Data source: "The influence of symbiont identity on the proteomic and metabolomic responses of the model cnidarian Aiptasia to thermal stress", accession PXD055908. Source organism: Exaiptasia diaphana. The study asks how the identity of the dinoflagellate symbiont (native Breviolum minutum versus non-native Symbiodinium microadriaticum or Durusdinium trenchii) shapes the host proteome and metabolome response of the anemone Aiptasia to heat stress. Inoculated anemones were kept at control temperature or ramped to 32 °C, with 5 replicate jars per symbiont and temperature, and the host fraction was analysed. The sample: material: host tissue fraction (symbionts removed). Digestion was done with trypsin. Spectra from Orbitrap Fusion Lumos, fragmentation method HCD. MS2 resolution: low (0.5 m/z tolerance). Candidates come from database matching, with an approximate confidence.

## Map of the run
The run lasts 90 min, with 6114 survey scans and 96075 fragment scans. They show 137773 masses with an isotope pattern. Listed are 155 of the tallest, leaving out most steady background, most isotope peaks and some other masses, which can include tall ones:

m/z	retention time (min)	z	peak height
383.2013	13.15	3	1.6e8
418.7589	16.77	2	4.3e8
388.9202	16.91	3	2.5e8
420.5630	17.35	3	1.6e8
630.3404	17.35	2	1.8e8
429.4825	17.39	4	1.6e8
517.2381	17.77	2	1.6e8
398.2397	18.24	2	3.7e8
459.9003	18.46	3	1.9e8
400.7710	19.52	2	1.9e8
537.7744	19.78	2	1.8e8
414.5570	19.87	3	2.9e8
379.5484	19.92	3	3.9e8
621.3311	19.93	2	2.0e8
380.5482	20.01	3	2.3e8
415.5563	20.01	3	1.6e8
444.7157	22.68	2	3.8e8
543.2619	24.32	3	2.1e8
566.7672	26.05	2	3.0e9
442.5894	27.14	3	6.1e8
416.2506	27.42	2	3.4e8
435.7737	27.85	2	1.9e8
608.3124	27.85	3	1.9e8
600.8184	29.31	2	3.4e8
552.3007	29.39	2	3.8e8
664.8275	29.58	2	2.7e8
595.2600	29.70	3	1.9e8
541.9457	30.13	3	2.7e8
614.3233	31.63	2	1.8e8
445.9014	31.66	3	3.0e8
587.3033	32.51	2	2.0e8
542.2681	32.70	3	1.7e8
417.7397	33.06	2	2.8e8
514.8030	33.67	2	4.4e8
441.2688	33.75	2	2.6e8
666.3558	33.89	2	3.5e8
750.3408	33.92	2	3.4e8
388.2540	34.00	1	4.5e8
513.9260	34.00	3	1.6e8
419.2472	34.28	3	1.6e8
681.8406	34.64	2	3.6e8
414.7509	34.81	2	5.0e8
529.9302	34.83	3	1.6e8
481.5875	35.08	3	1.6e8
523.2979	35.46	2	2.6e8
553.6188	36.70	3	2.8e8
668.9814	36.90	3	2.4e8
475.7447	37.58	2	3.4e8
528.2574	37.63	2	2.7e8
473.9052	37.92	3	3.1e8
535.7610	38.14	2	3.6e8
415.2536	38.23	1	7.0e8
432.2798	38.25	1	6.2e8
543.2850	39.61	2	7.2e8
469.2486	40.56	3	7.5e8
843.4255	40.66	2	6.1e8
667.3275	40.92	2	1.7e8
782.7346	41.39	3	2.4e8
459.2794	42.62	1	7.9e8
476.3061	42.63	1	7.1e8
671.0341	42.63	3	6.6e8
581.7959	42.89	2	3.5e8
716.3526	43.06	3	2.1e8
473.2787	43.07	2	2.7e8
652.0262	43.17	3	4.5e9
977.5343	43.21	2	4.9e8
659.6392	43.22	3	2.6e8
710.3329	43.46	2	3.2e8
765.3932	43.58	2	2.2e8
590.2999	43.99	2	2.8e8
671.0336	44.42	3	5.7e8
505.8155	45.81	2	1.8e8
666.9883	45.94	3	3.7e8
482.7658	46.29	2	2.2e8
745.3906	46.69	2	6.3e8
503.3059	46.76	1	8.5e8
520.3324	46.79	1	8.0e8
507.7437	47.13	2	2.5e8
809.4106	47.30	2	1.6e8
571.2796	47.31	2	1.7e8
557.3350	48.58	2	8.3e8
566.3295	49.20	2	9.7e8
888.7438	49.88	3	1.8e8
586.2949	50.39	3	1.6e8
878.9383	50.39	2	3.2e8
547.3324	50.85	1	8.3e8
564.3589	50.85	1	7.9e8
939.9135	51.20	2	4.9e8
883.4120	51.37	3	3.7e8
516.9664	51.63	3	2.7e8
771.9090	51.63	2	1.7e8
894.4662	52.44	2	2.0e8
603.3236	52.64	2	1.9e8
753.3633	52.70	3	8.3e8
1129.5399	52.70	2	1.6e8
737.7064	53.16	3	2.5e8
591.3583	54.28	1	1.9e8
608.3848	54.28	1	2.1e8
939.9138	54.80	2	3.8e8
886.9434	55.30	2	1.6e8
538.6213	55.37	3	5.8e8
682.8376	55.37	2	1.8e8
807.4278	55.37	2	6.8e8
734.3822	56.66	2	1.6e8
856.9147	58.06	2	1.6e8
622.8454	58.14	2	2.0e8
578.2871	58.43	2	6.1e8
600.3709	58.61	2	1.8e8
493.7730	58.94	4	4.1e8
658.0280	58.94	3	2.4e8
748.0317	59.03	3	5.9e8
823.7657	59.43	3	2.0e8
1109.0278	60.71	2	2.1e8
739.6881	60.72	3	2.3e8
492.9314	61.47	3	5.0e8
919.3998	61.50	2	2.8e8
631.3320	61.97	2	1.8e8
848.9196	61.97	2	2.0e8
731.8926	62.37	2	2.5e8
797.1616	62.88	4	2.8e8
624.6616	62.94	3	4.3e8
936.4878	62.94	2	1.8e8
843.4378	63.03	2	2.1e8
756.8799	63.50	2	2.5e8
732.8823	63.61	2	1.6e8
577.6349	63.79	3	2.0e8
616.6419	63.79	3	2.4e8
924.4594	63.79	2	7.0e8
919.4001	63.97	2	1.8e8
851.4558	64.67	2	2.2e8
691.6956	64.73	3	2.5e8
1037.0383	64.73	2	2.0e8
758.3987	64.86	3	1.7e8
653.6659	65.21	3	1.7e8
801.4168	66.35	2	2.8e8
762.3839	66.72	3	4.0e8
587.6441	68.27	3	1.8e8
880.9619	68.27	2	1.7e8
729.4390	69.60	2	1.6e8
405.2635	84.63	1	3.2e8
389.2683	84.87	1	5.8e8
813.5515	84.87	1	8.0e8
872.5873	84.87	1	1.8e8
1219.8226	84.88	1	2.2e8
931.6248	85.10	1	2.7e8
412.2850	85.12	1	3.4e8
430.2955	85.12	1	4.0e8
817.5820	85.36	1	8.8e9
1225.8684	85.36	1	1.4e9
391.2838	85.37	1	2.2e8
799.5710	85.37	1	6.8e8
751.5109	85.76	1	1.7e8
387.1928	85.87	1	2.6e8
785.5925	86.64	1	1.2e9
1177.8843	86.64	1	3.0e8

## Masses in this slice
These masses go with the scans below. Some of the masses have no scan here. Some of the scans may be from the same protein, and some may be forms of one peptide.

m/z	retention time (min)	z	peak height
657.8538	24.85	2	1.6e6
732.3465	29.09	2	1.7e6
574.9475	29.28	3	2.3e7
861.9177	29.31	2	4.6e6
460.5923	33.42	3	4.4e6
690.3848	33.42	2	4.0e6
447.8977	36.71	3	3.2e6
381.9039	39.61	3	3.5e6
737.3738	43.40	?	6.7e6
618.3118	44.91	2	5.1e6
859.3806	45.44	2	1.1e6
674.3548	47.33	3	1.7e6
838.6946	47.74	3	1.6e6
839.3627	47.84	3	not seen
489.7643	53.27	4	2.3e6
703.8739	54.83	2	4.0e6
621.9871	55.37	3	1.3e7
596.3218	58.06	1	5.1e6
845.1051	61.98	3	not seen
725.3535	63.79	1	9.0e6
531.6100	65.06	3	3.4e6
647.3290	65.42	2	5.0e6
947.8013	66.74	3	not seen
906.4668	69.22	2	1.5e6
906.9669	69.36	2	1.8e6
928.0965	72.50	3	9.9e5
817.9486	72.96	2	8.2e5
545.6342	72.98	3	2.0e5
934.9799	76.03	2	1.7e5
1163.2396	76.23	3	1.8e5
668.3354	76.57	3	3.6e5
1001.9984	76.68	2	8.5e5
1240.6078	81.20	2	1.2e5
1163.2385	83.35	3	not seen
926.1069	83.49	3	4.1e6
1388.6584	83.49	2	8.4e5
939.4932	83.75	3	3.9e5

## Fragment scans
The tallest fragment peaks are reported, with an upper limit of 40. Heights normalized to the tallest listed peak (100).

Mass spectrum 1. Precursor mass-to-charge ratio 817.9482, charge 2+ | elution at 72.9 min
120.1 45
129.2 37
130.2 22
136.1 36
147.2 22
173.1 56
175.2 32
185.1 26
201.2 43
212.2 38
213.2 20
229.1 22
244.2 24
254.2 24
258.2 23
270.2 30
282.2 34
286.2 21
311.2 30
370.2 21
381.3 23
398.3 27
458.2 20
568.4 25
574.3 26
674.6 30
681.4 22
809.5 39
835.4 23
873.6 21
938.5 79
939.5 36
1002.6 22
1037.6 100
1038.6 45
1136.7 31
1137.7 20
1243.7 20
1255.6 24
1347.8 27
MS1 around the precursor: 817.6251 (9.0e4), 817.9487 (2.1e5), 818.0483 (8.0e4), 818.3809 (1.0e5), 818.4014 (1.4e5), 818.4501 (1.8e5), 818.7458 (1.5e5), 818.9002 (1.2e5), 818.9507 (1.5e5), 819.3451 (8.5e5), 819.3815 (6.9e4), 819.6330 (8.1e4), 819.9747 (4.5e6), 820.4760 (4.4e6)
Peak identities:
  175.2 y1
  568.4 y4
  681.4 y5
  938.5 y7
  1037.6 y8
  1136.7 y9
  1347.8 y11
  674.6 y11++
  201.2 b2
  270.2 b3-H2O
  173.1 a2
  120.1 immonium F
  939.5 y7 M+1
  1038.6 y8 M+1
  1137.7 y9 M+1
Interpretation: SISPNVVEQLFFVR
Confidence in the match: confident, 99%
Protein: Uncharacterized protein (A0A913Y8V7)

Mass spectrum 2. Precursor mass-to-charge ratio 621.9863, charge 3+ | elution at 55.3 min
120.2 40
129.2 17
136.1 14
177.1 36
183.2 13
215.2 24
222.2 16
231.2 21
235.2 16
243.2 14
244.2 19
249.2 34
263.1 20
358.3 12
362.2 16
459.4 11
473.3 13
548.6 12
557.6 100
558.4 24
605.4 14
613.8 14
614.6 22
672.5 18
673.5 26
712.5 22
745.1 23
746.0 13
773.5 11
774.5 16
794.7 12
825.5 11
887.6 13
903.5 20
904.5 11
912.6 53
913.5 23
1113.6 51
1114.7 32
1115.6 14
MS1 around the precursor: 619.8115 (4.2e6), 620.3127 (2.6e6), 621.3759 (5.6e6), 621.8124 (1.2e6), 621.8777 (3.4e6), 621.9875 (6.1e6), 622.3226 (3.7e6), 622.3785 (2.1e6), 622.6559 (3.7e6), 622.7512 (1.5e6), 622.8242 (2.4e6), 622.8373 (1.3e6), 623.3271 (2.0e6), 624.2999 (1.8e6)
Peak identities:
  244.2 y2
  459.4 y4
  903.5 y8
  1113.6 y10
  557.6 y10++
  613.8 y11++
  745.1 y13++
  794.7 y14++
  129.2 y1-H2O
  548.6 y10-H2O++
  358.3 b3-H2O
  473.3 b4-H2O
  249.2 a2
  120.2 immonium F
  904.5 y8 M+1
  1114.7 y10 M+1
Interpretation: EFVDFLPLSNKDQSPK
Confidence in the match: fairly confident, 90%
Protein: Propionyl-CoA carboxylase beta chain, mitochondrial (A0A913XUU3)

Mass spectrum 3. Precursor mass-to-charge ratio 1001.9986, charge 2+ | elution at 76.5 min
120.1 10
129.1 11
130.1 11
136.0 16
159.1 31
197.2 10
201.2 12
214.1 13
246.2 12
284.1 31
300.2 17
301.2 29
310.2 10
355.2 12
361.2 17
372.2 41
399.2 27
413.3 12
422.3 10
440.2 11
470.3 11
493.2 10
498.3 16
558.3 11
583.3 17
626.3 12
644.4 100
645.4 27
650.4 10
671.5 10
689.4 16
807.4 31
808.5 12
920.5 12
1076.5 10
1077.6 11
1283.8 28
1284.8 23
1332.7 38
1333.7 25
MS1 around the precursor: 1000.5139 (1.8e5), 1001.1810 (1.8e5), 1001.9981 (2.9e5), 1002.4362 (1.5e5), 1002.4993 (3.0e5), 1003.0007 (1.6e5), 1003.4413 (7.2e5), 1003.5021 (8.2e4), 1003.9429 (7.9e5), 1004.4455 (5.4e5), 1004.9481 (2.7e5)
Peak identities:
  246.2 y2
  361.2 y3
  644.4 y5
  807.4 y6
  920.5 y7
  1332.7 y11
  301.2 b2
  372.2 b3
  129.1 y1-H2O
  130.1 y1-NH3
  626.3 y5-H2O
  284.1 b2-NH3
  355.2 b3-NH3
  583.3 b5-NH3
  136.0 immonium Y
  645.4 y5 M+1
  808.5 y6 M+1
  1333.7 y11 M+1
Interpretation: WNALDAPDSLLYPWDVK
Confidence in the match: confident, 99%
Protein: Cytoplasmic aconitate hydratase (A0A913X679)

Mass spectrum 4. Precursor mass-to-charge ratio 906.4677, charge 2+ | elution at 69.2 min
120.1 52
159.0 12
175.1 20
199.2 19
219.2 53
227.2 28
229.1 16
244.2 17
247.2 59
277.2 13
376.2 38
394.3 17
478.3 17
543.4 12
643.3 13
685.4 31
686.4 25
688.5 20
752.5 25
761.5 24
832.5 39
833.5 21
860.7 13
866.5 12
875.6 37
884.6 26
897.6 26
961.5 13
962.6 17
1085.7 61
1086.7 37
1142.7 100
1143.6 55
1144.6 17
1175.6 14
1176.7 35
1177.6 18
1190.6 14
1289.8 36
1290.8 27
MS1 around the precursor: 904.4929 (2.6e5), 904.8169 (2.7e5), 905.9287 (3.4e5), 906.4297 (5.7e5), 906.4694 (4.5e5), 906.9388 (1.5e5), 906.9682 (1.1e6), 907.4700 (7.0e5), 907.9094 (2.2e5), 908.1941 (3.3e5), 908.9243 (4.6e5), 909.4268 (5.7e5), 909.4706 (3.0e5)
Peak identities:
  175.1 y1
  761.5 y7
  832.5 y8
  1085.7 y11
  1142.7 y12
  1289.8 y13
  247.2 b2
  376.2 b3
  229.1 b2-H2O
  962.6 b9-H2O
  219.2 a2
  543.4 y5-H2O or y11++
  897.6 precursor-H2O++
  833.5 y8 M+1
  1086.7 y11 M+1
  1143.6 y12 M+1
  1290.8 y13 M+1
Interpretation: FVEFFGPGVASLSIADR
Confidence in the match: confident, 99%
Protein: Cytoplasmic aconitate hydratase (A0A913X679)

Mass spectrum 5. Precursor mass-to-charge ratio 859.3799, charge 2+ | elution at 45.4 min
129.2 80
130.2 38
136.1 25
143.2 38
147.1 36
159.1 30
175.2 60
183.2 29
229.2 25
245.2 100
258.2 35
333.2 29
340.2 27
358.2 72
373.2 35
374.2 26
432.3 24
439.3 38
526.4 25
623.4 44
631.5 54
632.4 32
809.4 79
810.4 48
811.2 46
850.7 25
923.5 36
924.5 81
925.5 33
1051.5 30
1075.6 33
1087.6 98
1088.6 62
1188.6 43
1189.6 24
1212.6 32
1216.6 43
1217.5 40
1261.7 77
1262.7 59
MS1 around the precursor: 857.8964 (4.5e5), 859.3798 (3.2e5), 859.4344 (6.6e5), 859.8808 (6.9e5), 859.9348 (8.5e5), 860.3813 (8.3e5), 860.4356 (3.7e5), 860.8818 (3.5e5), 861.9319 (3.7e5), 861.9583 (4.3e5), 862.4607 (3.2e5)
Peak identities:
  175.2 y1
  439.3 y3
  623.4 y5
  809.4 y7
  924.5 y8
  1087.6 y9
  1216.6 y10
  258.2 b3
  373.2 b4
  850.7 precursor-H2O++
  136.1 immonium Y
  810.4 y7 M+1
  925.5 y8 M+1
  1088.6 y9 M+1
  1217.5 y10 M+1
Interpretation: SGIDEEYDGEALTYR
Confidence in the match: confident, 99%
Protein: Uncharacterized protein (A0A913XYB2)

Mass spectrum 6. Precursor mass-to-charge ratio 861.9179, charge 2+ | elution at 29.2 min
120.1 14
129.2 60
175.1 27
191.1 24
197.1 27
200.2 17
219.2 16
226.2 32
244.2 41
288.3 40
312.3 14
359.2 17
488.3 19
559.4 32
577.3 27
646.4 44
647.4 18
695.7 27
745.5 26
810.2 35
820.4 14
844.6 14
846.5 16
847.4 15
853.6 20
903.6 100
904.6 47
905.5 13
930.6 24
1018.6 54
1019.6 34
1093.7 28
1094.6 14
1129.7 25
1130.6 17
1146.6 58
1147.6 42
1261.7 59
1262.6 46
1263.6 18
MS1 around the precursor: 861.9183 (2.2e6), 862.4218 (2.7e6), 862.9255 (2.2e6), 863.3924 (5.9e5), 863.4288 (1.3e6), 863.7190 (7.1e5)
Peak identities:
  175.1 y1
  288.3 y2
  488.3 y4
  559.4 y5
  646.4 y6
  745.5 y7
  846.5 y8
  903.6 y9
  1018.6 y10
  1146.6 y11
  1261.7 y12
  695.7 y13++
  219.2 b2
  577.3 b5
  820.4 b7
  1129.7 y11-NH3
  191.1 a2
  120.1 immonium F
  647.4 y6 M+1
  904.6 y9 M+1
  1019.6 y10 M+1
  1130.6 y11-NH3 M+1
  1147.6 y11 M+1
  1262.6 y12 M+1
Interpretation: AFDKDQDGTVSAAELR
Confidence in the match: confident, 99%
Protein: EF-hand domain-containing protein (A0A913X793)

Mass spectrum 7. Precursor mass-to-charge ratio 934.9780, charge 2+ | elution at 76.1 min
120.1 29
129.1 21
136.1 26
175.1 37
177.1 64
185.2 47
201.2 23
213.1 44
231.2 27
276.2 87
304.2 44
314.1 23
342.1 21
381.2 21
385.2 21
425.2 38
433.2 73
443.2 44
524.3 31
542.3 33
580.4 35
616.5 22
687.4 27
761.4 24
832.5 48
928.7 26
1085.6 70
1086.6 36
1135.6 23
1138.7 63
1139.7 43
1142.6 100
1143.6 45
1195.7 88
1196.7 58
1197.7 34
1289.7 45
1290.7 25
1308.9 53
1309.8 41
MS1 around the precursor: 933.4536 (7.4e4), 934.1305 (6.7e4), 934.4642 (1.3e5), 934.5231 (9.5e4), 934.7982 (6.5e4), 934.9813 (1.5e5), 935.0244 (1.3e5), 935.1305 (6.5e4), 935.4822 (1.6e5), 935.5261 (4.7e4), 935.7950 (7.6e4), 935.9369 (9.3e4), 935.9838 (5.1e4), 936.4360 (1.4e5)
Against scan 4, this peptide measures about 57.02 Da heavier. Recurring here: that scan's y1, y7, y8, y11, y12 and y13. Shifted by that mass: that scan's b2 to 304.2, b3 to 433.2.
Peak identities:
  175.1 y1
  761.4 y7
  832.5 y8
  1085.6 y11
  1142.6 y12
  1289.7 y13
  304.2 b2
  433.2 b3
  580.4 b4
  1195.7 b11
  177.1 a1
  276.2 a2
  120.1 immonium F
  1086.6 y11 M+1
  1143.6 y12 M+1
  1196.7 b11 M+1
Interpretation: (cam)-FVEFFGPGVASLSIADR
Confidence in the match: leaning, 75%
Protein: Cytoplasmic aconitate hydratase (A0A913X679), if the peptide is right

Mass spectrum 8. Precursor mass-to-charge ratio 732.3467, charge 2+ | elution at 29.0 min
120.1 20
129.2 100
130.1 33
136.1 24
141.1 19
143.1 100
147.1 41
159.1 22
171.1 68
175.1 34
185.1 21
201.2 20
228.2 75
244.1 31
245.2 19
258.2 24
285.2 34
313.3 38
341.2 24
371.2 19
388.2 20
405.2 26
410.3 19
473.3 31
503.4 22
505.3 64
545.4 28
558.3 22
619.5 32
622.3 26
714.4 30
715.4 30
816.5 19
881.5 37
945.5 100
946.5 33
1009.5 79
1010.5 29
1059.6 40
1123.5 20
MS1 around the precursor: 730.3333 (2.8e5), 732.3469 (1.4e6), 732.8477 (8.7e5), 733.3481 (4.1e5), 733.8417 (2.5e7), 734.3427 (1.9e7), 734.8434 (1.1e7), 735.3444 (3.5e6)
Peak identities:
  147.1 y1
  388.2 y3
  503.4 y4
  1009.5 y8
  505.3 y8++
  1123.5 y9
  171.1 b2
  228.2 b3
  341.2 b4
  129.2 y1-H2O
  258.2 y2-NH3
  371.2 y3-NH3
  143.1 a2
  313.3 a4
  1010.5 y8 M+1
Interpretation: AVGLNPM(ox)M(ox)DDIQK
Confidence in the match: confident, 99%
Protein: EF-hand domain-containing protein (A0A913X793)

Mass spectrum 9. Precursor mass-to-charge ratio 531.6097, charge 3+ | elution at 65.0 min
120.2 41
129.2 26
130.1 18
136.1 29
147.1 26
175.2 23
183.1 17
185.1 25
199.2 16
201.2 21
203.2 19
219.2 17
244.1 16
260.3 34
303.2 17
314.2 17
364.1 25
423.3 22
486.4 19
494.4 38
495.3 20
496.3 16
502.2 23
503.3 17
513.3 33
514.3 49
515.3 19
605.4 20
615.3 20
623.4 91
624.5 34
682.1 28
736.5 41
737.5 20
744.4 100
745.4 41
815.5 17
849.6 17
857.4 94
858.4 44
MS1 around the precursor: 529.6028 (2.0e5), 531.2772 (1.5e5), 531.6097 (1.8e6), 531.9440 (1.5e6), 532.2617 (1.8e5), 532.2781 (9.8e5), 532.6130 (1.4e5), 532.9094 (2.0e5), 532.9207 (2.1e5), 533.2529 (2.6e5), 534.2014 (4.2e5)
Peak identities:
  147.1 y1
  260.3 y2
  423.3 y3
  494.4 y4
  623.4 y5
  736.5 y6
  849.6 y7
  682.1 y11++
  502.2 b4
  615.3 b5
  744.4 b6
  857.4 b7
  129.2 y1-H2O
  605.4 y5-H2O
  203.2 a2
  136.1 immonium Y
  737.5 y6 M+1
  745.4 b6 M+1
  858.4 b7 M+1
Interpretation: DDDRIELIEAYLK
Confidence in the match: confident, 99%
Protein: Cytoplasmic aconitate hydratase (A0A913X679)

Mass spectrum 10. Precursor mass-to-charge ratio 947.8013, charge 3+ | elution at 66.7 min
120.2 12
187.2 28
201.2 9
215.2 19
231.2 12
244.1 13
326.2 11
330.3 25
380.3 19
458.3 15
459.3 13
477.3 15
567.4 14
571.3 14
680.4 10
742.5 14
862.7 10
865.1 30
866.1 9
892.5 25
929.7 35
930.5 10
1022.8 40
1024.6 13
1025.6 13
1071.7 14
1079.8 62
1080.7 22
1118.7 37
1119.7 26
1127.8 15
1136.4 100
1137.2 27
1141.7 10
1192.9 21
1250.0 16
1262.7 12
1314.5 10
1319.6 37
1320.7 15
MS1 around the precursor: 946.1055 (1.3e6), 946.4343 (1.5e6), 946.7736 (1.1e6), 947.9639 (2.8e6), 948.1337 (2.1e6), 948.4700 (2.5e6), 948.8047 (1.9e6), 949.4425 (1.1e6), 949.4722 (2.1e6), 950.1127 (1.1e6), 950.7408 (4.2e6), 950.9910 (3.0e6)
Peak identities:
  380.3 y6++
  865.1 y15++
  929.7 y16++
  1022.8 y17++
  1079.8 y18++
  1136.4 y19++
  1192.9 y20++
  1250.0 y21++
  1314.5 y22++
  215.2 b2
  458.3 b4
  571.3 b5
  244.1 y2-H2O
  742.5 y6-NH3
  326.2 b3-H2O
  862.7 b15-H2O++
  187.2 a2
  120.2 immonium F
Interpretation: DVENILNWEANQNSNVEIPFRPSR
Confidence in the match: fairly confident, 90%
Protein: Cytoplasmic aconitate hydratase (A0A913X679)

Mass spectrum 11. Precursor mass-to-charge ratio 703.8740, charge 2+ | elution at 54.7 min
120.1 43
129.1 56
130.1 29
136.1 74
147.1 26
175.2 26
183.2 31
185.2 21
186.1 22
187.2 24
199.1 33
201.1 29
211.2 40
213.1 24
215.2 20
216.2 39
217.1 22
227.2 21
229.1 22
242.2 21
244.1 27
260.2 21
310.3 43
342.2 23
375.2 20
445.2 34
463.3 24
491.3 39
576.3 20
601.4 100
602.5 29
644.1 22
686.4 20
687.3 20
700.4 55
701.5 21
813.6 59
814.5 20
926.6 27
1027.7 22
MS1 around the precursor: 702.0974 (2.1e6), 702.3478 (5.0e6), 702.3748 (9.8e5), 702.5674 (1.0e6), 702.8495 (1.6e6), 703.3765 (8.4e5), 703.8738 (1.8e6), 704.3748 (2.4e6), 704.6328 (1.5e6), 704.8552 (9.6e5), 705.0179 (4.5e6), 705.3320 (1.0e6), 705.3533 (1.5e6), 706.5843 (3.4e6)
Peak identities:
  147.1 y1
  260.2 y2
  375.2 y3
  601.4 y5
  700.4 y6
  813.6 y7
  926.6 y8
  1027.7 y9
  217.1 b2
  129.1 y1-H2O
  242.2 y2-H2O
  199.1 b2-H2O
  463.3 b4-H2O
  576.3 b5-H2O
  136.1 immonium Y
  602.5 y5 M+1
  701.5 y6 M+1
  814.5 y7 M+1
Interpretation: ESYTIIVPEDLK
Confidence in the match: confident, 99%
Protein: Cytoplasmic aconitate hydratase (A0A913X679)

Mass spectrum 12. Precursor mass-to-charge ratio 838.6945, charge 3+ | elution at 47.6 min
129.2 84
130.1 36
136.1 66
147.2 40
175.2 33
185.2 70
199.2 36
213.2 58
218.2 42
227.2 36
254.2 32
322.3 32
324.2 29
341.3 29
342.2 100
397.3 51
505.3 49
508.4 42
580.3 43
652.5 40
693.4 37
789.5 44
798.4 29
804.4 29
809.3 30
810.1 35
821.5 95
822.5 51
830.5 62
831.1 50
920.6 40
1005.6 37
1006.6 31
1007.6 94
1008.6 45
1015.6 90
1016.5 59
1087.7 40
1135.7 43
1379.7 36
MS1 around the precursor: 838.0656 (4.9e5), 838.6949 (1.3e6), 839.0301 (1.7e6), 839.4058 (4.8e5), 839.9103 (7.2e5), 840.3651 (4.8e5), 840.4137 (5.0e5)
Peak identities:
  147.2 y1
  218.2 y2
  652.5 y6
  789.5 y7
  1015.6 y9
  809.3 y14++
  213.2 b2
  342.2 b3
  798.4 b13++
  129.2 y1-H2O
  324.2 b3-H2O
  185.2 a2
  505.3 b4 or y5
  1005.6 y17++ or b16++
  136.1 immonium Y
  1016.5 y9 M+1
Interpretation: DPEYYDNPDKFDPEHFSAEAK
Confidence in the match: confident, 99%
Protein: Cytochrome P450 (A0A913XL95)

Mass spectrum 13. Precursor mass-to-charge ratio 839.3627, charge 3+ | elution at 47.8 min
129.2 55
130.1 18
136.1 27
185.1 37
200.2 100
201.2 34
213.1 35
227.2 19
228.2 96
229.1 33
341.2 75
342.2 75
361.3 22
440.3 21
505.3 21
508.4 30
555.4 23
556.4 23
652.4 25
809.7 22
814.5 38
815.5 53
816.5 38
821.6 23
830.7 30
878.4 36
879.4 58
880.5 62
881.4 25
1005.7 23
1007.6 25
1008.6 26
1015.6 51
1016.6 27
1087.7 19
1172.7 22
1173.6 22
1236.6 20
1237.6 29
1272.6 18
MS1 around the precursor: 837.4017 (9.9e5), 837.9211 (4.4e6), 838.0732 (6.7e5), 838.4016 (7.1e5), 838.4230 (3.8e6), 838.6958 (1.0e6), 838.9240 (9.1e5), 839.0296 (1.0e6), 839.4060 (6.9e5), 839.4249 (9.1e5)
Peak identities:
  505.3 y5
  652.4 y6
  1015.6 y9
  809.7 y14++
  213.1 b2
  555.4 b9++
  1237.6 b10
  129.2 y1-H2O
  200.2 y2-H2O
  879.4 b7-H2O
  185.1 a2
  1005.7 y17++ or b16++
  136.1 immonium Y
  1016.6 y9 M+1
Interpretation: DPEYYDNPDKFDPEHFSAEAK via the M+2 peak
Confidence in the match: fairly confident, 90%
Protein: Cytochrome P450 (A0A913XL95)

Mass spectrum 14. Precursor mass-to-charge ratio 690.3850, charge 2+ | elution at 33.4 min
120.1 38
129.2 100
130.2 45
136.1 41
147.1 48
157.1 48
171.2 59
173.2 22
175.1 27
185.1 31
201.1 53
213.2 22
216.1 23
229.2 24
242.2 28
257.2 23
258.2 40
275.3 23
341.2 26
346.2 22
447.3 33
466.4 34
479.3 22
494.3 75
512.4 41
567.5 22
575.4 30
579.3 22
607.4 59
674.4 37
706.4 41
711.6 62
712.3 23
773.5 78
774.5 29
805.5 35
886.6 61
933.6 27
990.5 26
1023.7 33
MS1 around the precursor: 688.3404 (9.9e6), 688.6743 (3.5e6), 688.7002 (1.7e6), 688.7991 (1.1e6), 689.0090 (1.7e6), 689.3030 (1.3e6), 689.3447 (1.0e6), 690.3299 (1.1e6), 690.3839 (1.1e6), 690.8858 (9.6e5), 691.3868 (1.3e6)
Peak identities:
  147.1 y1
  275.3 y2
  346.2 y3
  447.3 y4
  575.4 y5
  674.4 y6
  773.5 y7
  886.6 y8
  1023.7 y9
  512.4 y9++
  229.2 b2
  494.3 b4
  607.4 b5
  706.4 b6
  805.5 b7
  933.6 b8
  129.2 y1-H2O
  257.2 y2-H2O
  567.5 y10-H2O++
  201.1 a2
  579.3 a5
  774.5 y7 M+1
Interpretation: DLQHIVVQTAQK
Confidence in the match: confident, 99%
Protein: P/Homo B domain-containing protein (A0A913YB84)

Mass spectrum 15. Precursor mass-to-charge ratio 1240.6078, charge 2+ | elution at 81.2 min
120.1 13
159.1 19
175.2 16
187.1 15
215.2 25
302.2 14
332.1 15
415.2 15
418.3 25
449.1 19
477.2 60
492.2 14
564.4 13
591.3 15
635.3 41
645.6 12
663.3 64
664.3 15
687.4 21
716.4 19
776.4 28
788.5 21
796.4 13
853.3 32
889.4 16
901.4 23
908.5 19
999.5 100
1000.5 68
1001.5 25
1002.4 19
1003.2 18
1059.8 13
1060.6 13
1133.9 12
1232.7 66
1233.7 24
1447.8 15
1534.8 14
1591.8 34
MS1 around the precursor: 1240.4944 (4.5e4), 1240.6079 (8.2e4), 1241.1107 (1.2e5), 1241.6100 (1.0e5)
Peak identities:
  175.2 y1
  418.3 y3
  687.4 y6
  788.5 y7
  901.4 y8
  1232.7 y11
  1447.8 y14
  1534.8 y15
  1591.8 y16
  796.4 y16++
  853.3 y17++
  1133.9 y21++
  215.2 b2
  477.2 b4
  663.3 b5
  776.4 b6
  889.4 b7
  187.1 a2
  635.3 a5
  120.1 immonium F
  159.1 immonium W
  664.3 b5 M+1
  1233.7 y11 M+1
Interpretation: DVFDWIIGSGGTPSFLTGPDKDR
Confidence in the match: confident, 99%
Protein: MAM domain-containing protein (A0A913XH65)

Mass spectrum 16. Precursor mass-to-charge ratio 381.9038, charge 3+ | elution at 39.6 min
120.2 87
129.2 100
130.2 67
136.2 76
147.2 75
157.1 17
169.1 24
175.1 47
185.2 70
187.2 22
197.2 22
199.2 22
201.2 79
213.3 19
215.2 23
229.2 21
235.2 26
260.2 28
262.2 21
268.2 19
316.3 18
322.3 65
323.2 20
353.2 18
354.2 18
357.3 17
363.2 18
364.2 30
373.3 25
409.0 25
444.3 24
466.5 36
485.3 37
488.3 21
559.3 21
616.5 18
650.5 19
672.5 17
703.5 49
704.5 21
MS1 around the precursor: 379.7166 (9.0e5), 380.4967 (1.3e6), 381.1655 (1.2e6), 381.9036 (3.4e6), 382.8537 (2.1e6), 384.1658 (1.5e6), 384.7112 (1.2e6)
Peak identities:
  147.2 y1
  260.2 y2
  373.3 y3
  187.2 y3++
  488.3 y4
  616.5 y5
  703.5 y6
  409.0 y7++
  466.5 y8++
  213.3 b2
  129.2 y1-H2O
  185.2 a2
  704.5 y6 M+1
Interpretation: LVDLSKDIIK
Confidence in the match: confident, 99%
Protein: Cytochrome P450 (A0A913XL95)

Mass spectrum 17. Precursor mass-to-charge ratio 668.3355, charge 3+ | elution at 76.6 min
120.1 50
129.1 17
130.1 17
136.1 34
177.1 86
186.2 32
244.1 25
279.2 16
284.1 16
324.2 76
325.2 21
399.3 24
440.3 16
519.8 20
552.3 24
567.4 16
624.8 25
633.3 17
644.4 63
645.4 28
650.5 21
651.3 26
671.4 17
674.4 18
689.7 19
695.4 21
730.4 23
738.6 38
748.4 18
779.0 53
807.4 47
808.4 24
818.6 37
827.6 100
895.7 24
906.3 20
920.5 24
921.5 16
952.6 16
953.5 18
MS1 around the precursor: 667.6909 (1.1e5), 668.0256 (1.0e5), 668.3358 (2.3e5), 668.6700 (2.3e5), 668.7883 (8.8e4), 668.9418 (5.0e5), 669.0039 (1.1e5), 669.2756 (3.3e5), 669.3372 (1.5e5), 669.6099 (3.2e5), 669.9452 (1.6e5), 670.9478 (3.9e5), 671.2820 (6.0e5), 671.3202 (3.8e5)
The same neutral mass as scan 3, in a different charge state and at about the same time. Recurring here: scan 3's y5, y6 and y7.
Peak identities:
  644.4 y5
  807.4 y6
  920.5 y7
  671.4 b6
  129.1 y1-H2O
  130.1 y1-NH3
  284.1 b2-NH3
  136.1 immonium Y
  645.4 y5 M+1
  808.4 y6 M+1
  921.5 y7 M+1
Interpretation: WNALDAPDSLLYPWDVK
Confidence in the match: fairly confident, 90%
Protein: Cytoplasmic aconitate hydratase (A0A913X679)

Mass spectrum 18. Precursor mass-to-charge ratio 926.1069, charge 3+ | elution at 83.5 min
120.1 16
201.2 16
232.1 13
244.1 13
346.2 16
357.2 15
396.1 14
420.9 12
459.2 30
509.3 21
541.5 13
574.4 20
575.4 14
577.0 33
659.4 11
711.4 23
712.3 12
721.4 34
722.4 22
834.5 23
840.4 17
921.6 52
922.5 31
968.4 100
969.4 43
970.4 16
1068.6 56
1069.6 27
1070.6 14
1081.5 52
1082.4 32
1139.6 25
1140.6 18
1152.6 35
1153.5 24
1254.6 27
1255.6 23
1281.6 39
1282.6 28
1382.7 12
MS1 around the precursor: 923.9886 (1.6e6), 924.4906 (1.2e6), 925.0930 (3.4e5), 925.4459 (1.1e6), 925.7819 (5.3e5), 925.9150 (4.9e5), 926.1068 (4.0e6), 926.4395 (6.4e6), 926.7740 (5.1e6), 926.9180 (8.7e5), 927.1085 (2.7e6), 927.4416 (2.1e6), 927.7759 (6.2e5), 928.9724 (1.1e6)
Peak identities:
  232.1 y2
  346.2 y3
  459.2 y4
  574.4 y5
  721.4 y6
  834.5 y7
  921.6 y8
  1068.6 y9
  1139.6 y10
  1254.6 y11
  1382.7 y12
  396.1 b3
  509.3 b4
  711.4 b6
  840.4 b7
  420.9 b7++
  968.4 b8
  1081.5 b9
  541.5 b9++
  1152.6 b10
  577.0 b10++
  1281.6 b11
  120.1 immonium F
  712.3 b6 M+1
  922.5 y8 M+1
  969.4 b8 M+1
  1069.6 y9 M+1
  1082.4 b9 M+1
  1140.6 y10 M+1
  1153.5 b10 M+1
  1255.6 y11 M+1
  1282.6 b11 M+1
Interpretation: (ac)-TDHLSDEQIAELQDAFSLFDLNGR
Confidence in the match: confident, 99%
Protein: EF-hand domain-containing protein (A0A913X793)

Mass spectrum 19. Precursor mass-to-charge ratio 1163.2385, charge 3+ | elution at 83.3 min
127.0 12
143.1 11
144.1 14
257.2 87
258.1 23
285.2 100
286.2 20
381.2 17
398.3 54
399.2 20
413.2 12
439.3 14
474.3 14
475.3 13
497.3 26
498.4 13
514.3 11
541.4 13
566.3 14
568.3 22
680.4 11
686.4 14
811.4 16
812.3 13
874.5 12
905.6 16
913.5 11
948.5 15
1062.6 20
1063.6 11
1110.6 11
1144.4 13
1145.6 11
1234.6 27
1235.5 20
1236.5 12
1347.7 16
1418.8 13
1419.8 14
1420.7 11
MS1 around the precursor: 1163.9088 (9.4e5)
Peak identities:
  439.3 y3
  568.3 y4
  811.4 y7
  948.5 y8
  1062.6 y9
  1234.6 y11
  1347.7 y12
  1418.8 y13
  285.2 b2
  143.1 b2++
  398.3 b3
  497.3 b4
  381.2 b3-NH3
  566.3 b5-H2O
  680.4 b6-NH3
  913.5 b17-H2O++
  144.1 a1
  257.2 a2
  399.2 b3 M+1
  1063.6 y9 M+1
  1235.5 y11 M+1
  1419.8 y13 M+1
Interpretation: (cam)-NILVSLGDTLTQEDADTIIALGDNHGSVEYEK
Confidence in the match: doubtful, 35%
Protein: EF-hand domain-containing protein (A0A913X793), if the peptide is right

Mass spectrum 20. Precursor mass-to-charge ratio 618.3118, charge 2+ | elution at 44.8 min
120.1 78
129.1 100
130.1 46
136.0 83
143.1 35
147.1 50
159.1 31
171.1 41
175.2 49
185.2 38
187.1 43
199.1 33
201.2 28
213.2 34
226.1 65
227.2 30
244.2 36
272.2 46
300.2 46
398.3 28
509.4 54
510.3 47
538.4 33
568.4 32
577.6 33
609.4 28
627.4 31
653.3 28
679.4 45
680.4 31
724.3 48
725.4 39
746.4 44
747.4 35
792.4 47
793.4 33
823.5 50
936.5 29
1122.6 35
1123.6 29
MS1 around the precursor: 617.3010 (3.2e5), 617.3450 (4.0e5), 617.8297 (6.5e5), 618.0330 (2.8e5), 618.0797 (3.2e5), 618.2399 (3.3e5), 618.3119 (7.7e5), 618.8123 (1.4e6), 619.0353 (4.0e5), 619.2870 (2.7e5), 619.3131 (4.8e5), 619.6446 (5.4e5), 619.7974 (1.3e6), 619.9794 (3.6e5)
Peak identities:
  147.1 y1
  653.3 y5
  724.3 y6
  823.5 y7
  936.5 y8
  1122.6 y10
  171.1 b2
  300.2 b3
  129.1 y1-H2O
  143.1 a2
  272.2 a3
  609.4 precursor-H2O++
  120.1 immonium F
  1123.6 y10 M+1
Interpretation: IGELVADDFEK
Confidence in the match: confident, 99%
Protein: mitogen-activated protein kinase kinase (A0A913YT50)

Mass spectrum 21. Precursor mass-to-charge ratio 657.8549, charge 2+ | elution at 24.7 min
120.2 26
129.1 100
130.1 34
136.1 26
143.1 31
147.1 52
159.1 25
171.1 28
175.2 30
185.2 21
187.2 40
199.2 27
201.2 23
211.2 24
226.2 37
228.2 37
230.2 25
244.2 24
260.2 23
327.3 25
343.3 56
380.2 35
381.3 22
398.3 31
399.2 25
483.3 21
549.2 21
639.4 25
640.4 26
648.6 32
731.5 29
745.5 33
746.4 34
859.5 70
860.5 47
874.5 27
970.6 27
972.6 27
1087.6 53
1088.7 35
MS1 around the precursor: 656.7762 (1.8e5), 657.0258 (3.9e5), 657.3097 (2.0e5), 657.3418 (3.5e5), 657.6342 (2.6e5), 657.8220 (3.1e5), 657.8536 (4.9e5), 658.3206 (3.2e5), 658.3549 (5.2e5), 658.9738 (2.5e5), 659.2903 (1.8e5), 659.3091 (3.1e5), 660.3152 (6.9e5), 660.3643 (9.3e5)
Peak identities:
  147.1 y1
  731.5 y8
  859.5 y10
  972.6 y11
  1087.6 y12
  228.2 b2
  343.3 b3
  129.1 y1-H2O
  230.2 y2-H2O
  211.2 b2-NH3
  648.6 precursor-H2O++
  860.5 y10 M+1
  1088.7 y12 M+1
Interpretation: INDLGAGNGGVVTK
Confidence in the match: fairly confident, 90%
Protein: mitogen-activated protein kinase kinase (A0A913YT50)

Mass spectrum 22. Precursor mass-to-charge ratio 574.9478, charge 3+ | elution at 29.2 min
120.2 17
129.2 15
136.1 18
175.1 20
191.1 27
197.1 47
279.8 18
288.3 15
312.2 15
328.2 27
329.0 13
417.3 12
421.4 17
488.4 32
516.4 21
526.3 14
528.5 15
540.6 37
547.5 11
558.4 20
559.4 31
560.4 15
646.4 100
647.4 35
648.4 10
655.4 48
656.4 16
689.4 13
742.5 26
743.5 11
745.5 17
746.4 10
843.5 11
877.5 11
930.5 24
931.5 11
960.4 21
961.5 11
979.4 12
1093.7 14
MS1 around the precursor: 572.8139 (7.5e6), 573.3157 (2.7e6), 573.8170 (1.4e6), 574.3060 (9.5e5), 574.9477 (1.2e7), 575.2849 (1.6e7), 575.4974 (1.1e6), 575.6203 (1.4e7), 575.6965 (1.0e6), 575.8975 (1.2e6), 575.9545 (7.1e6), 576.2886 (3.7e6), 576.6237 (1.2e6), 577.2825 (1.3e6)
The same neutral mass as scan 6, at another charge and at about the same time. The peaks in common include scan 6's y1, y2, y4, y5, y6 and y7.
Peak identities:
  175.1 y1
  288.3 y2
  417.3 y3
  488.4 y4
  559.4 y5
  646.4 y6
  745.5 y7
  877.5 b8
  960.4 b9-H2O
  191.1 a2
  120.2 immonium F
  560.4 y5 M+1
  647.4 y6 M+1
  746.4 y7 M+1
  961.5 b9-H2O M+1
Interpretation: AFDKDQDGTVSAAELR
Confidence in the match: confident, 99%
Protein: EF-hand domain-containing protein (A0A913X793)

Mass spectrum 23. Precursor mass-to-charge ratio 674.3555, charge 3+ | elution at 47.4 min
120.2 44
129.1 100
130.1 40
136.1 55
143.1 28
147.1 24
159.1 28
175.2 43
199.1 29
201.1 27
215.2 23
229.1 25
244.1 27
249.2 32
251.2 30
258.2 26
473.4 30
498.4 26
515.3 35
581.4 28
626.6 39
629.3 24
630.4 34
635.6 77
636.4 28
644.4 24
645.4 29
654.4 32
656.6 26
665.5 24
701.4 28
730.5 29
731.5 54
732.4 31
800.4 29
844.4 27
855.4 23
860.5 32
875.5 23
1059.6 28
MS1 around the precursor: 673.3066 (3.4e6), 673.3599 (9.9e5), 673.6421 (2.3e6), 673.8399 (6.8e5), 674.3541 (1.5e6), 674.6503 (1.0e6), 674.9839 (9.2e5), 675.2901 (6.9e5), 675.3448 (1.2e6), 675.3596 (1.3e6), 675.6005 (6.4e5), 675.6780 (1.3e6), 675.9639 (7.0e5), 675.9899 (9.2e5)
Peak identities:
  175.2 y1
  244.1 y4++
  730.5 y6
  1059.6 y9
  635.6 y11++
  249.2 a2
  120.2 immonium F
Interpretation: EFVDFLPLSNKDQSPKR via the M+1 peak
Confidence in the match: doubtful, 25%
Protein: Propionyl-CoA carboxylase beta chain, mitochondrial (A0A913XUU3), if the peptide is right

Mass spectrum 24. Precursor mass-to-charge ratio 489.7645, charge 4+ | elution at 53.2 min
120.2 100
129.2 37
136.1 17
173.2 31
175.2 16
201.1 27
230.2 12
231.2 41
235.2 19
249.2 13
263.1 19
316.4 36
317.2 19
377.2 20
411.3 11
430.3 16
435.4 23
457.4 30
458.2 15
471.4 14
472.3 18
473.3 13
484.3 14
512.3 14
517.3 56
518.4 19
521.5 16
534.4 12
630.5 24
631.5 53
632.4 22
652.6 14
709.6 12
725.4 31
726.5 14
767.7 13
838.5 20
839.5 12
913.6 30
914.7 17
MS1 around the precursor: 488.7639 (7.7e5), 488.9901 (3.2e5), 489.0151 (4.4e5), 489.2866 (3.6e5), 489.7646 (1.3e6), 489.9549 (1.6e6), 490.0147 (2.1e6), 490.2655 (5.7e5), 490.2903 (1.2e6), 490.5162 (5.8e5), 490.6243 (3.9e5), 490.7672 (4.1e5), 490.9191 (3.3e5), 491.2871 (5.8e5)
Peak identities:
  175.2 y1
  435.4 y3
  534.4 y4
  631.5 y5
  316.4 y5++
  913.6 y8
  457.4 y8++
  521.5 y9++
  652.6 y11++
  709.6 y12++
  517.3 y4-NH3
  249.2 a2
  120.2 immonium F
  136.1 immonium Y
  518.4 y4-NH3 M+1
  632.4 y5 M+1
  914.7 y8 M+1
Interpretation: EFFDNYVKPGKPVLFR
Confidence in the match: confident, 99%
Protein: JmjC domain-containing protein (A0A913Y8T0)

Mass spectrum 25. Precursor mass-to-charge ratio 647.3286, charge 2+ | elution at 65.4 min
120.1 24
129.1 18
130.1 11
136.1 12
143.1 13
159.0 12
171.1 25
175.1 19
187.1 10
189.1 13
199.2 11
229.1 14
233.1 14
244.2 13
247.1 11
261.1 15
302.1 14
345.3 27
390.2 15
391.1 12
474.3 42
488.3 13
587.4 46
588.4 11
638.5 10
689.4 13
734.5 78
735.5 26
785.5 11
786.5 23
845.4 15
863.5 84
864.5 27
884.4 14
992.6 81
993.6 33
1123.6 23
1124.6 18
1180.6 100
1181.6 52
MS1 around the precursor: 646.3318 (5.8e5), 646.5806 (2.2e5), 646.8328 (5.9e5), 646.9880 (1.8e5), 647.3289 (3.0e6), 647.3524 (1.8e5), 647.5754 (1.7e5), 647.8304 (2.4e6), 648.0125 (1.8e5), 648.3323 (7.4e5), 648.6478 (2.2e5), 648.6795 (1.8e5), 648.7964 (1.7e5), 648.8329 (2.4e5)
Peak identities:
  175.1 y1
  345.3 y3
  474.3 y4
  587.4 y5
  734.5 y6
  863.5 y7
  992.6 y8
  1123.6 y9
  1180.6 y10
  171.1 b2
  302.1 b3
  845.4 y7-H2O
  689.4 b6-H2O
  143.1 a2
  638.5 precursor-H2O++
  120.1 immonium F
  588.4 y5 M+1
  735.5 y6 M+1
  864.5 y7 M+1
  993.6 y8 M+1
  1124.6 y9 M+1
  1181.6 y10 M+1
Interpretation: IGMEEFIEGLR
Confidence in the match: confident, 99%
Protein: EF-hand domain-containing protein (A0A913X793)

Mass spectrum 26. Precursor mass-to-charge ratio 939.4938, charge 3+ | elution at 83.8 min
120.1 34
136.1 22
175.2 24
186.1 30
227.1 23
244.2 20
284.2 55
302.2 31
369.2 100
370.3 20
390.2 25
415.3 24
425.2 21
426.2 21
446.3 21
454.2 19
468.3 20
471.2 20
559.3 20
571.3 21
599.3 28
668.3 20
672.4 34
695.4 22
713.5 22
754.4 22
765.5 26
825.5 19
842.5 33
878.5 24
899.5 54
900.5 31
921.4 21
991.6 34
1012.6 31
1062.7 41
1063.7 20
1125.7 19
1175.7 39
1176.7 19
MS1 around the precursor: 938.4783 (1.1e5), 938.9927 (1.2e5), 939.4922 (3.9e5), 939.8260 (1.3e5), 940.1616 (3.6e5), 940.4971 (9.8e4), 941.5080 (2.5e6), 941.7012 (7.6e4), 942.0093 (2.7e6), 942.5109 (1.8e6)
Peak identities:
  175.2 y1
  369.2 y3
  468.3 y4
  284.2 y5++
  695.4 y6
  899.5 y8
  1012.6 y9
  1125.7 y10
  599.3 y11++
  227.1 b2
  672.4 b6
  425.2 b4-H2O
  825.5 y7-NH3 or b8-NH3
  842.5 b8 or y7
  120.1 immonium F
  136.1 immonium Y
  370.3 y3 M+1
  900.5 y8 M+1
Interpretation: (ac)-ALSENDLGLLC(cam)AGYTAILGFQVVPPR
Confidence in the match: confident, 99%
Protein: Ubiquitin-like domain-containing protein (A0A913XB56)

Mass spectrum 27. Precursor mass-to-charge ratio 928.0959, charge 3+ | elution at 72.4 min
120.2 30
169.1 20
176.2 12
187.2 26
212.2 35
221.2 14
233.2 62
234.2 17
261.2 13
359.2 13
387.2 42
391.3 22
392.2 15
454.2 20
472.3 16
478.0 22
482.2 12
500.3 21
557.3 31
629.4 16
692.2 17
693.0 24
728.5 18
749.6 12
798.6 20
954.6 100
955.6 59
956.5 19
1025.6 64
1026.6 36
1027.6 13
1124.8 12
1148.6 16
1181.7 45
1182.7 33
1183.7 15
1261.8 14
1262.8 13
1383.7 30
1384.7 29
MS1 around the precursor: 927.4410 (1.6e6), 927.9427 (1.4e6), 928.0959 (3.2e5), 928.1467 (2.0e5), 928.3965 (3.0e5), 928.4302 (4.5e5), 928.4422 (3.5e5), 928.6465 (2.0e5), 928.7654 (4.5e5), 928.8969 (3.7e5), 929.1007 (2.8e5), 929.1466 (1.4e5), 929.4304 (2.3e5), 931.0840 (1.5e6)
Peak identities:
  629.4 y6
  728.5 y7
  954.6 y9
  478.0 y9++
  1025.6 y10
  1124.8 y11
  1181.7 y12
  749.6 y15++
  387.2 b4
  500.3 b5
  557.3 b6
  482.2 b5-H2O
  359.2 a4
  472.3 b10++ or a5
  955.6 y9 M+1
  1026.6 y10 M+1
  1182.7 y12 M+1
Interpretation: C(pyrocam)GGEIGAEADNDIC(cam)GVGVAPEVNLGGIR
Confidence in the match: doubtful, 35%
Protein: P/Homo B domain-containing protein (A0A913YB84), if the peptide is right

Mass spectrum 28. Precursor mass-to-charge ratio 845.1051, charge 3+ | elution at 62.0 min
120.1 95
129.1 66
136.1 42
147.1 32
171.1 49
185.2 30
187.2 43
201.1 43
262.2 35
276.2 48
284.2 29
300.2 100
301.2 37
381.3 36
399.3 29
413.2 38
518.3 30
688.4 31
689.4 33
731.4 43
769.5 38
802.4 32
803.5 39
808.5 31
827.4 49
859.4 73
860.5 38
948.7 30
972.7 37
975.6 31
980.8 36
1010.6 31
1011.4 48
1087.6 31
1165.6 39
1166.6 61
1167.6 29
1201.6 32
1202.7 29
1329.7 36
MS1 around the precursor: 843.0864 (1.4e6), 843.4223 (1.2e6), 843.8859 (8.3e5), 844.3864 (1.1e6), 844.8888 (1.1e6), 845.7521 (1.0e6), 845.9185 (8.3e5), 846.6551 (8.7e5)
Peak identities:
  147.1 y1
  731.4 y8
  802.4 y9
  859.4 y10
  972.7 y11
  1087.6 y12
  1201.6 y13
  1010.6 y20++
  171.1 b2
  300.2 b3
  413.2 b4
  129.1 y1-H2O
  120.1 immonium F
  860.5 y10 M+1
  1202.7 y13 M+1
Interpretation: IGELVADDFEKINDLGAGNGGVVTK via the M+2 peak
Confidence in the match: fairly confident, 85%
Protein: mitogen-activated protein kinase kinase (A0A913YT50)

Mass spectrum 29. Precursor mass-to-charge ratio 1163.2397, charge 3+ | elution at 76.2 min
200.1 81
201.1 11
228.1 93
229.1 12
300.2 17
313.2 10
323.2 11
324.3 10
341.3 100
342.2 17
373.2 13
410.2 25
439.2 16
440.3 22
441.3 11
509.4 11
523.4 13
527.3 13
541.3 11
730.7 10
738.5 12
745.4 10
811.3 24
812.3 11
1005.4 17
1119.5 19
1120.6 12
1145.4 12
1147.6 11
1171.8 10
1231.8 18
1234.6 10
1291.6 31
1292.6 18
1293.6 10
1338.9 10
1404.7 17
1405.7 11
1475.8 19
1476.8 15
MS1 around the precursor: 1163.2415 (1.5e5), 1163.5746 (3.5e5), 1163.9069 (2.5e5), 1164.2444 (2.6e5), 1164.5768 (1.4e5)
Peak identities:
  439.2 y3
  811.3 y7
  1005.4 y8
  1119.5 y9
  1234.6 y10
  1291.6 y11
  1404.7 y12
  1475.8 y13
  738.5 y13++
  745.4 y20+++
  1231.8 y22++
  228.1 b2
  341.3 b3
  440.3 b4
  527.3 b5
  323.2 b3-H2O
  200.1 a2
  313.2 a3
  1338.9 y24++ or b25++
  812.3 y7 M+1
  1120.6 y9 M+1
  1292.6 y11 M+1
  1405.7 y12 M+1
  1476.8 y13 M+1
Interpretation: NILVSLGDTLTQEDADTIIALGDNH(cam)GSVEYEK
Confidence in the match: doubtful, 35%
Protein: EF-hand domain-containing protein (A0A913X793), if the peptide is right

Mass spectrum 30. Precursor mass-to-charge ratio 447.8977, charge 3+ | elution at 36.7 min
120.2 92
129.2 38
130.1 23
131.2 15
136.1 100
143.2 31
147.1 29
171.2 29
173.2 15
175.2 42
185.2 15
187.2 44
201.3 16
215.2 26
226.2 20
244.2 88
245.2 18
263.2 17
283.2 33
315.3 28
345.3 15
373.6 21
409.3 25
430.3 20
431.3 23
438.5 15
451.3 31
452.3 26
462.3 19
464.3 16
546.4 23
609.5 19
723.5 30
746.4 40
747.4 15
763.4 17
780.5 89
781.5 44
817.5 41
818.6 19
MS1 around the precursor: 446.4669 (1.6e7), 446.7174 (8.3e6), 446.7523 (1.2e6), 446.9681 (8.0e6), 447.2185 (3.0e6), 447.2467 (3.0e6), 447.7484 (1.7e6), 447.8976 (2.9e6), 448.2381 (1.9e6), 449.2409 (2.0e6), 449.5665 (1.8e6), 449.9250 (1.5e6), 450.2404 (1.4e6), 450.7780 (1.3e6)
Peak identities:
  175.2 y1
  431.3 y3
  546.4 y4
  746.4 y6
  373.6 y6++
  817.5 y7
  409.3 y7++
  263.2 b4++
  283.2 a2
  120.2 immonium F
  136.1 immonium Y
  747.4 y6 M+1
  818.6 y7 M+1
Interpretation: YFDVASLDQKR
Confidence in the match: confident, 99%
Protein: Cytoplasmic aconitate hydratase (A0A913X679)

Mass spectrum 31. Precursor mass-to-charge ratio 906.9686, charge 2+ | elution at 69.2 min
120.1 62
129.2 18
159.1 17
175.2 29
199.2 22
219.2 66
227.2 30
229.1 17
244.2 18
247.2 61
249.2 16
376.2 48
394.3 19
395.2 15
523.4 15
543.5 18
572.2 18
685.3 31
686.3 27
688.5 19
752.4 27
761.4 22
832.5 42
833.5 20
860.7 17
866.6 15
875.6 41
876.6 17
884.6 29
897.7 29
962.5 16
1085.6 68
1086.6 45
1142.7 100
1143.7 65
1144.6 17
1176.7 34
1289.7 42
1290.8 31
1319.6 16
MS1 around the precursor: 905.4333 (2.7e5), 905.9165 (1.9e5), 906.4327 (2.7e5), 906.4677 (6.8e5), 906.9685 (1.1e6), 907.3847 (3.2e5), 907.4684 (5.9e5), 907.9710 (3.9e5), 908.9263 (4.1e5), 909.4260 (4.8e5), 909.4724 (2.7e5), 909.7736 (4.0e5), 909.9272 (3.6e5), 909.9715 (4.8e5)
Peak identities:
  175.2 y1
  761.4 y7
  832.5 y8
  1085.6 y11
  543.5 y11++
  1142.7 y12
  572.2 y12++
  1289.7 y13
  247.2 b2
  376.2 b3
  523.4 b4
  229.1 b2-H2O
  962.5 b9-H2O
  219.2 a2
  897.7 precursor-H2O++
  833.5 y8 M+1
  1086.6 y11 M+1
  1143.7 y12 M+1
  1290.8 y13 M+1
Interpretation: FVEFFGPGVASLSIADR via the M+1 peak
Confidence in the match: confident, 99%
Protein: Cytoplasmic aconitate hydratase (A0A913X679)

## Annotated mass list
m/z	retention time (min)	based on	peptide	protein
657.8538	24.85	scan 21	INDLGAGNGGVVTK	mitogen-activated protein kinase kinase (A0A913YT50)
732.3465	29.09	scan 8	AVGLNPM(ox)M(ox)DDIQK	EF-hand domain-containing protein (A0A913X793)
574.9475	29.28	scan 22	AFDKDQDGTVSAAELR	EF-hand domain-containing protein (A0A913X793)
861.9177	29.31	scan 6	AFDKDQDGTVSAAELR	EF-hand domain-containing protein (A0A913X793)
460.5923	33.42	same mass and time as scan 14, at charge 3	DLQHIVVQTAQK	P/Homo B domain-containing protein (A0A913YB84)
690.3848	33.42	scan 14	DLQHIVVQTAQK	P/Homo B domain-containing protein (A0A913YB84)
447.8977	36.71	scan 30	YFDVASLDQKR	Cytoplasmic aconitate hydratase (A0A913X679)
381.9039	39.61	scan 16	LVDLSKDIIK	Cytochrome P450 (A0A913XL95)
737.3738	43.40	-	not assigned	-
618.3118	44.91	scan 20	IGELVADDFEK	mitogen-activated protein kinase kinase (A0A913YT50)
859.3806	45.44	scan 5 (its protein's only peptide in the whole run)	SGIDEEYDGEALTYR	Uncharacterized protein (A0A913XYB2) (rests on one peptide)
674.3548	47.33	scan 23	EFVDFLPLSNKDQSPKR via the M+1 peak (only a guess)	Propionyl-CoA carboxylase beta chain, mitochondrial (A0A913XUU3), if the peptide is right
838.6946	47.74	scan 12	DPEYYDNPDKFDPEHFSAEAK	Cytochrome P450 (A0A913XL95)
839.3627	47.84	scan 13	DPEYYDNPDKFDPEHFSAEAK via the M+2 peak	Cytochrome P450 (A0A913XL95)
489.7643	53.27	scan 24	EFFDNYVKPGKPVLFR	JmjC domain-containing protein (A0A913Y8T0)
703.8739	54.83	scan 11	ESYTIIVPEDLK	Cytoplasmic aconitate hydratase (A0A913X679)
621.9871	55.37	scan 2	EFVDFLPLSNKDQSPK	Propionyl-CoA carboxylase beta chain, mitochondrial (A0A913XUU3)
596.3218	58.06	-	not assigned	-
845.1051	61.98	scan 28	IGELVADDFEKINDLGAGNGGVVTK via the M+2 peak	mitogen-activated protein kinase kinase (A0A913YT50)
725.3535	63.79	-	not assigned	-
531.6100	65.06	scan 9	DDDRIELIEAYLK	Cytoplasmic aconitate hydratase (A0A913X679)
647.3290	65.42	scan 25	IGMEEFIEGLR	EF-hand domain-containing protein (A0A913X793)
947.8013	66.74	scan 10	DVENILNWEANQNSNVEIPFRPSR	Cytoplasmic aconitate hydratase (A0A913X679)
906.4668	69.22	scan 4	FVEFFGPGVASLSIADR	Cytoplasmic aconitate hydratase (A0A913X679)
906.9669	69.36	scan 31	FVEFFGPGVASLSIADR via the M+1 peak	Cytoplasmic aconitate hydratase (A0A913X679)
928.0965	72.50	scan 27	C(pyrocam)GGEIGAEADNDIC(cam)GVGVAPEVNLGGIR (only a guess)	P/Homo B domain-containing protein (A0A913YB84), if the peptide is right
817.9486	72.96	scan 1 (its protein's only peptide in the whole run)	SISPNVVEQLFFVR	Uncharacterized protein (A0A913Y8V7) (rests on one peptide)
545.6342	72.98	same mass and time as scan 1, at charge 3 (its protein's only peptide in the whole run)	SISPNVVEQLFFVR	Uncharacterized protein (A0A913Y8V7) (rests on one peptide)
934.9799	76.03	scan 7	(cam)-FVEFFGPGVASLSIADR (uncertain)	Cytoplasmic aconitate hydratase (A0A913X679), if the peptide is right
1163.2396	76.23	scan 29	NILVSLGDTLTQEDADTIIALGDNH(cam)GSVEYEK (only a guess)	EF-hand domain-containing protein (A0A913X793), if the peptide is right
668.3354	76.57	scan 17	WNALDAPDSLLYPWDVK	Cytoplasmic aconitate hydratase (A0A913X679)
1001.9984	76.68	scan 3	WNALDAPDSLLYPWDVK	Cytoplasmic aconitate hydratase (A0A913X679)
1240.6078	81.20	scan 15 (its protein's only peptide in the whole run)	DVFDWIIGSGGTPSFLTGPDKDR	MAM domain-containing protein (A0A913XH65) (rests on one peptide)
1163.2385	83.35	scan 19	(cam)-NILVSLGDTLTQEDADTIIALGDNHGSVEYEK (only a guess)	EF-hand domain-containing protein (A0A913X793), if the peptide is right
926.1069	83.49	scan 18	(ac)-TDHLSDEQIAELQDAFSLFDLNGR	EF-hand domain-containing protein (A0A913X793)
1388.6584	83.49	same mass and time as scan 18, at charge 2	(ac)-TDHLSDEQIAELQDAFSLFDLNGR	EF-hand domain-containing protein (A0A913X793)
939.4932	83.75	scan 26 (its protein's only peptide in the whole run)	(ac)-ALSENDLGLLC(cam)AGYTAILGFQVVPPR	Ubiquitin-like domain-containing protein (A0A913XB56) (rests on one peptide)

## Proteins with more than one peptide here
- Scans 3, 4, 9, 10, 11, 17, 30 and 31: 6 peptides of Cytoplasmic aconitate hydratase (A0A913X679). These scans cover residues 24-34, 62-85, 308-324, 357-369, 654-670 and 864-875 of its 921 residues. Scan 7 may belong here too.
- Scans 6, 8, 18, 22 and 25: 4 peptides of EF-hand domain-containing protein (A0A913X793). These scans cover residues 2-25, 39-51 and 79-105 of its 145 residues. Scans 19 and 29 may belong here too.
- Scans 12, 13 and 16: 2 peptides of Cytochrome P450 (A0A913XL95). These scans cover residues 264-273 and 422-442 of its 516 residues.
- Scans 20, 21 and 28: 3 peptides of mitogen-activated protein kinase kinase (A0A913YT50). These scans cover residues 63-87 of its 391 residues.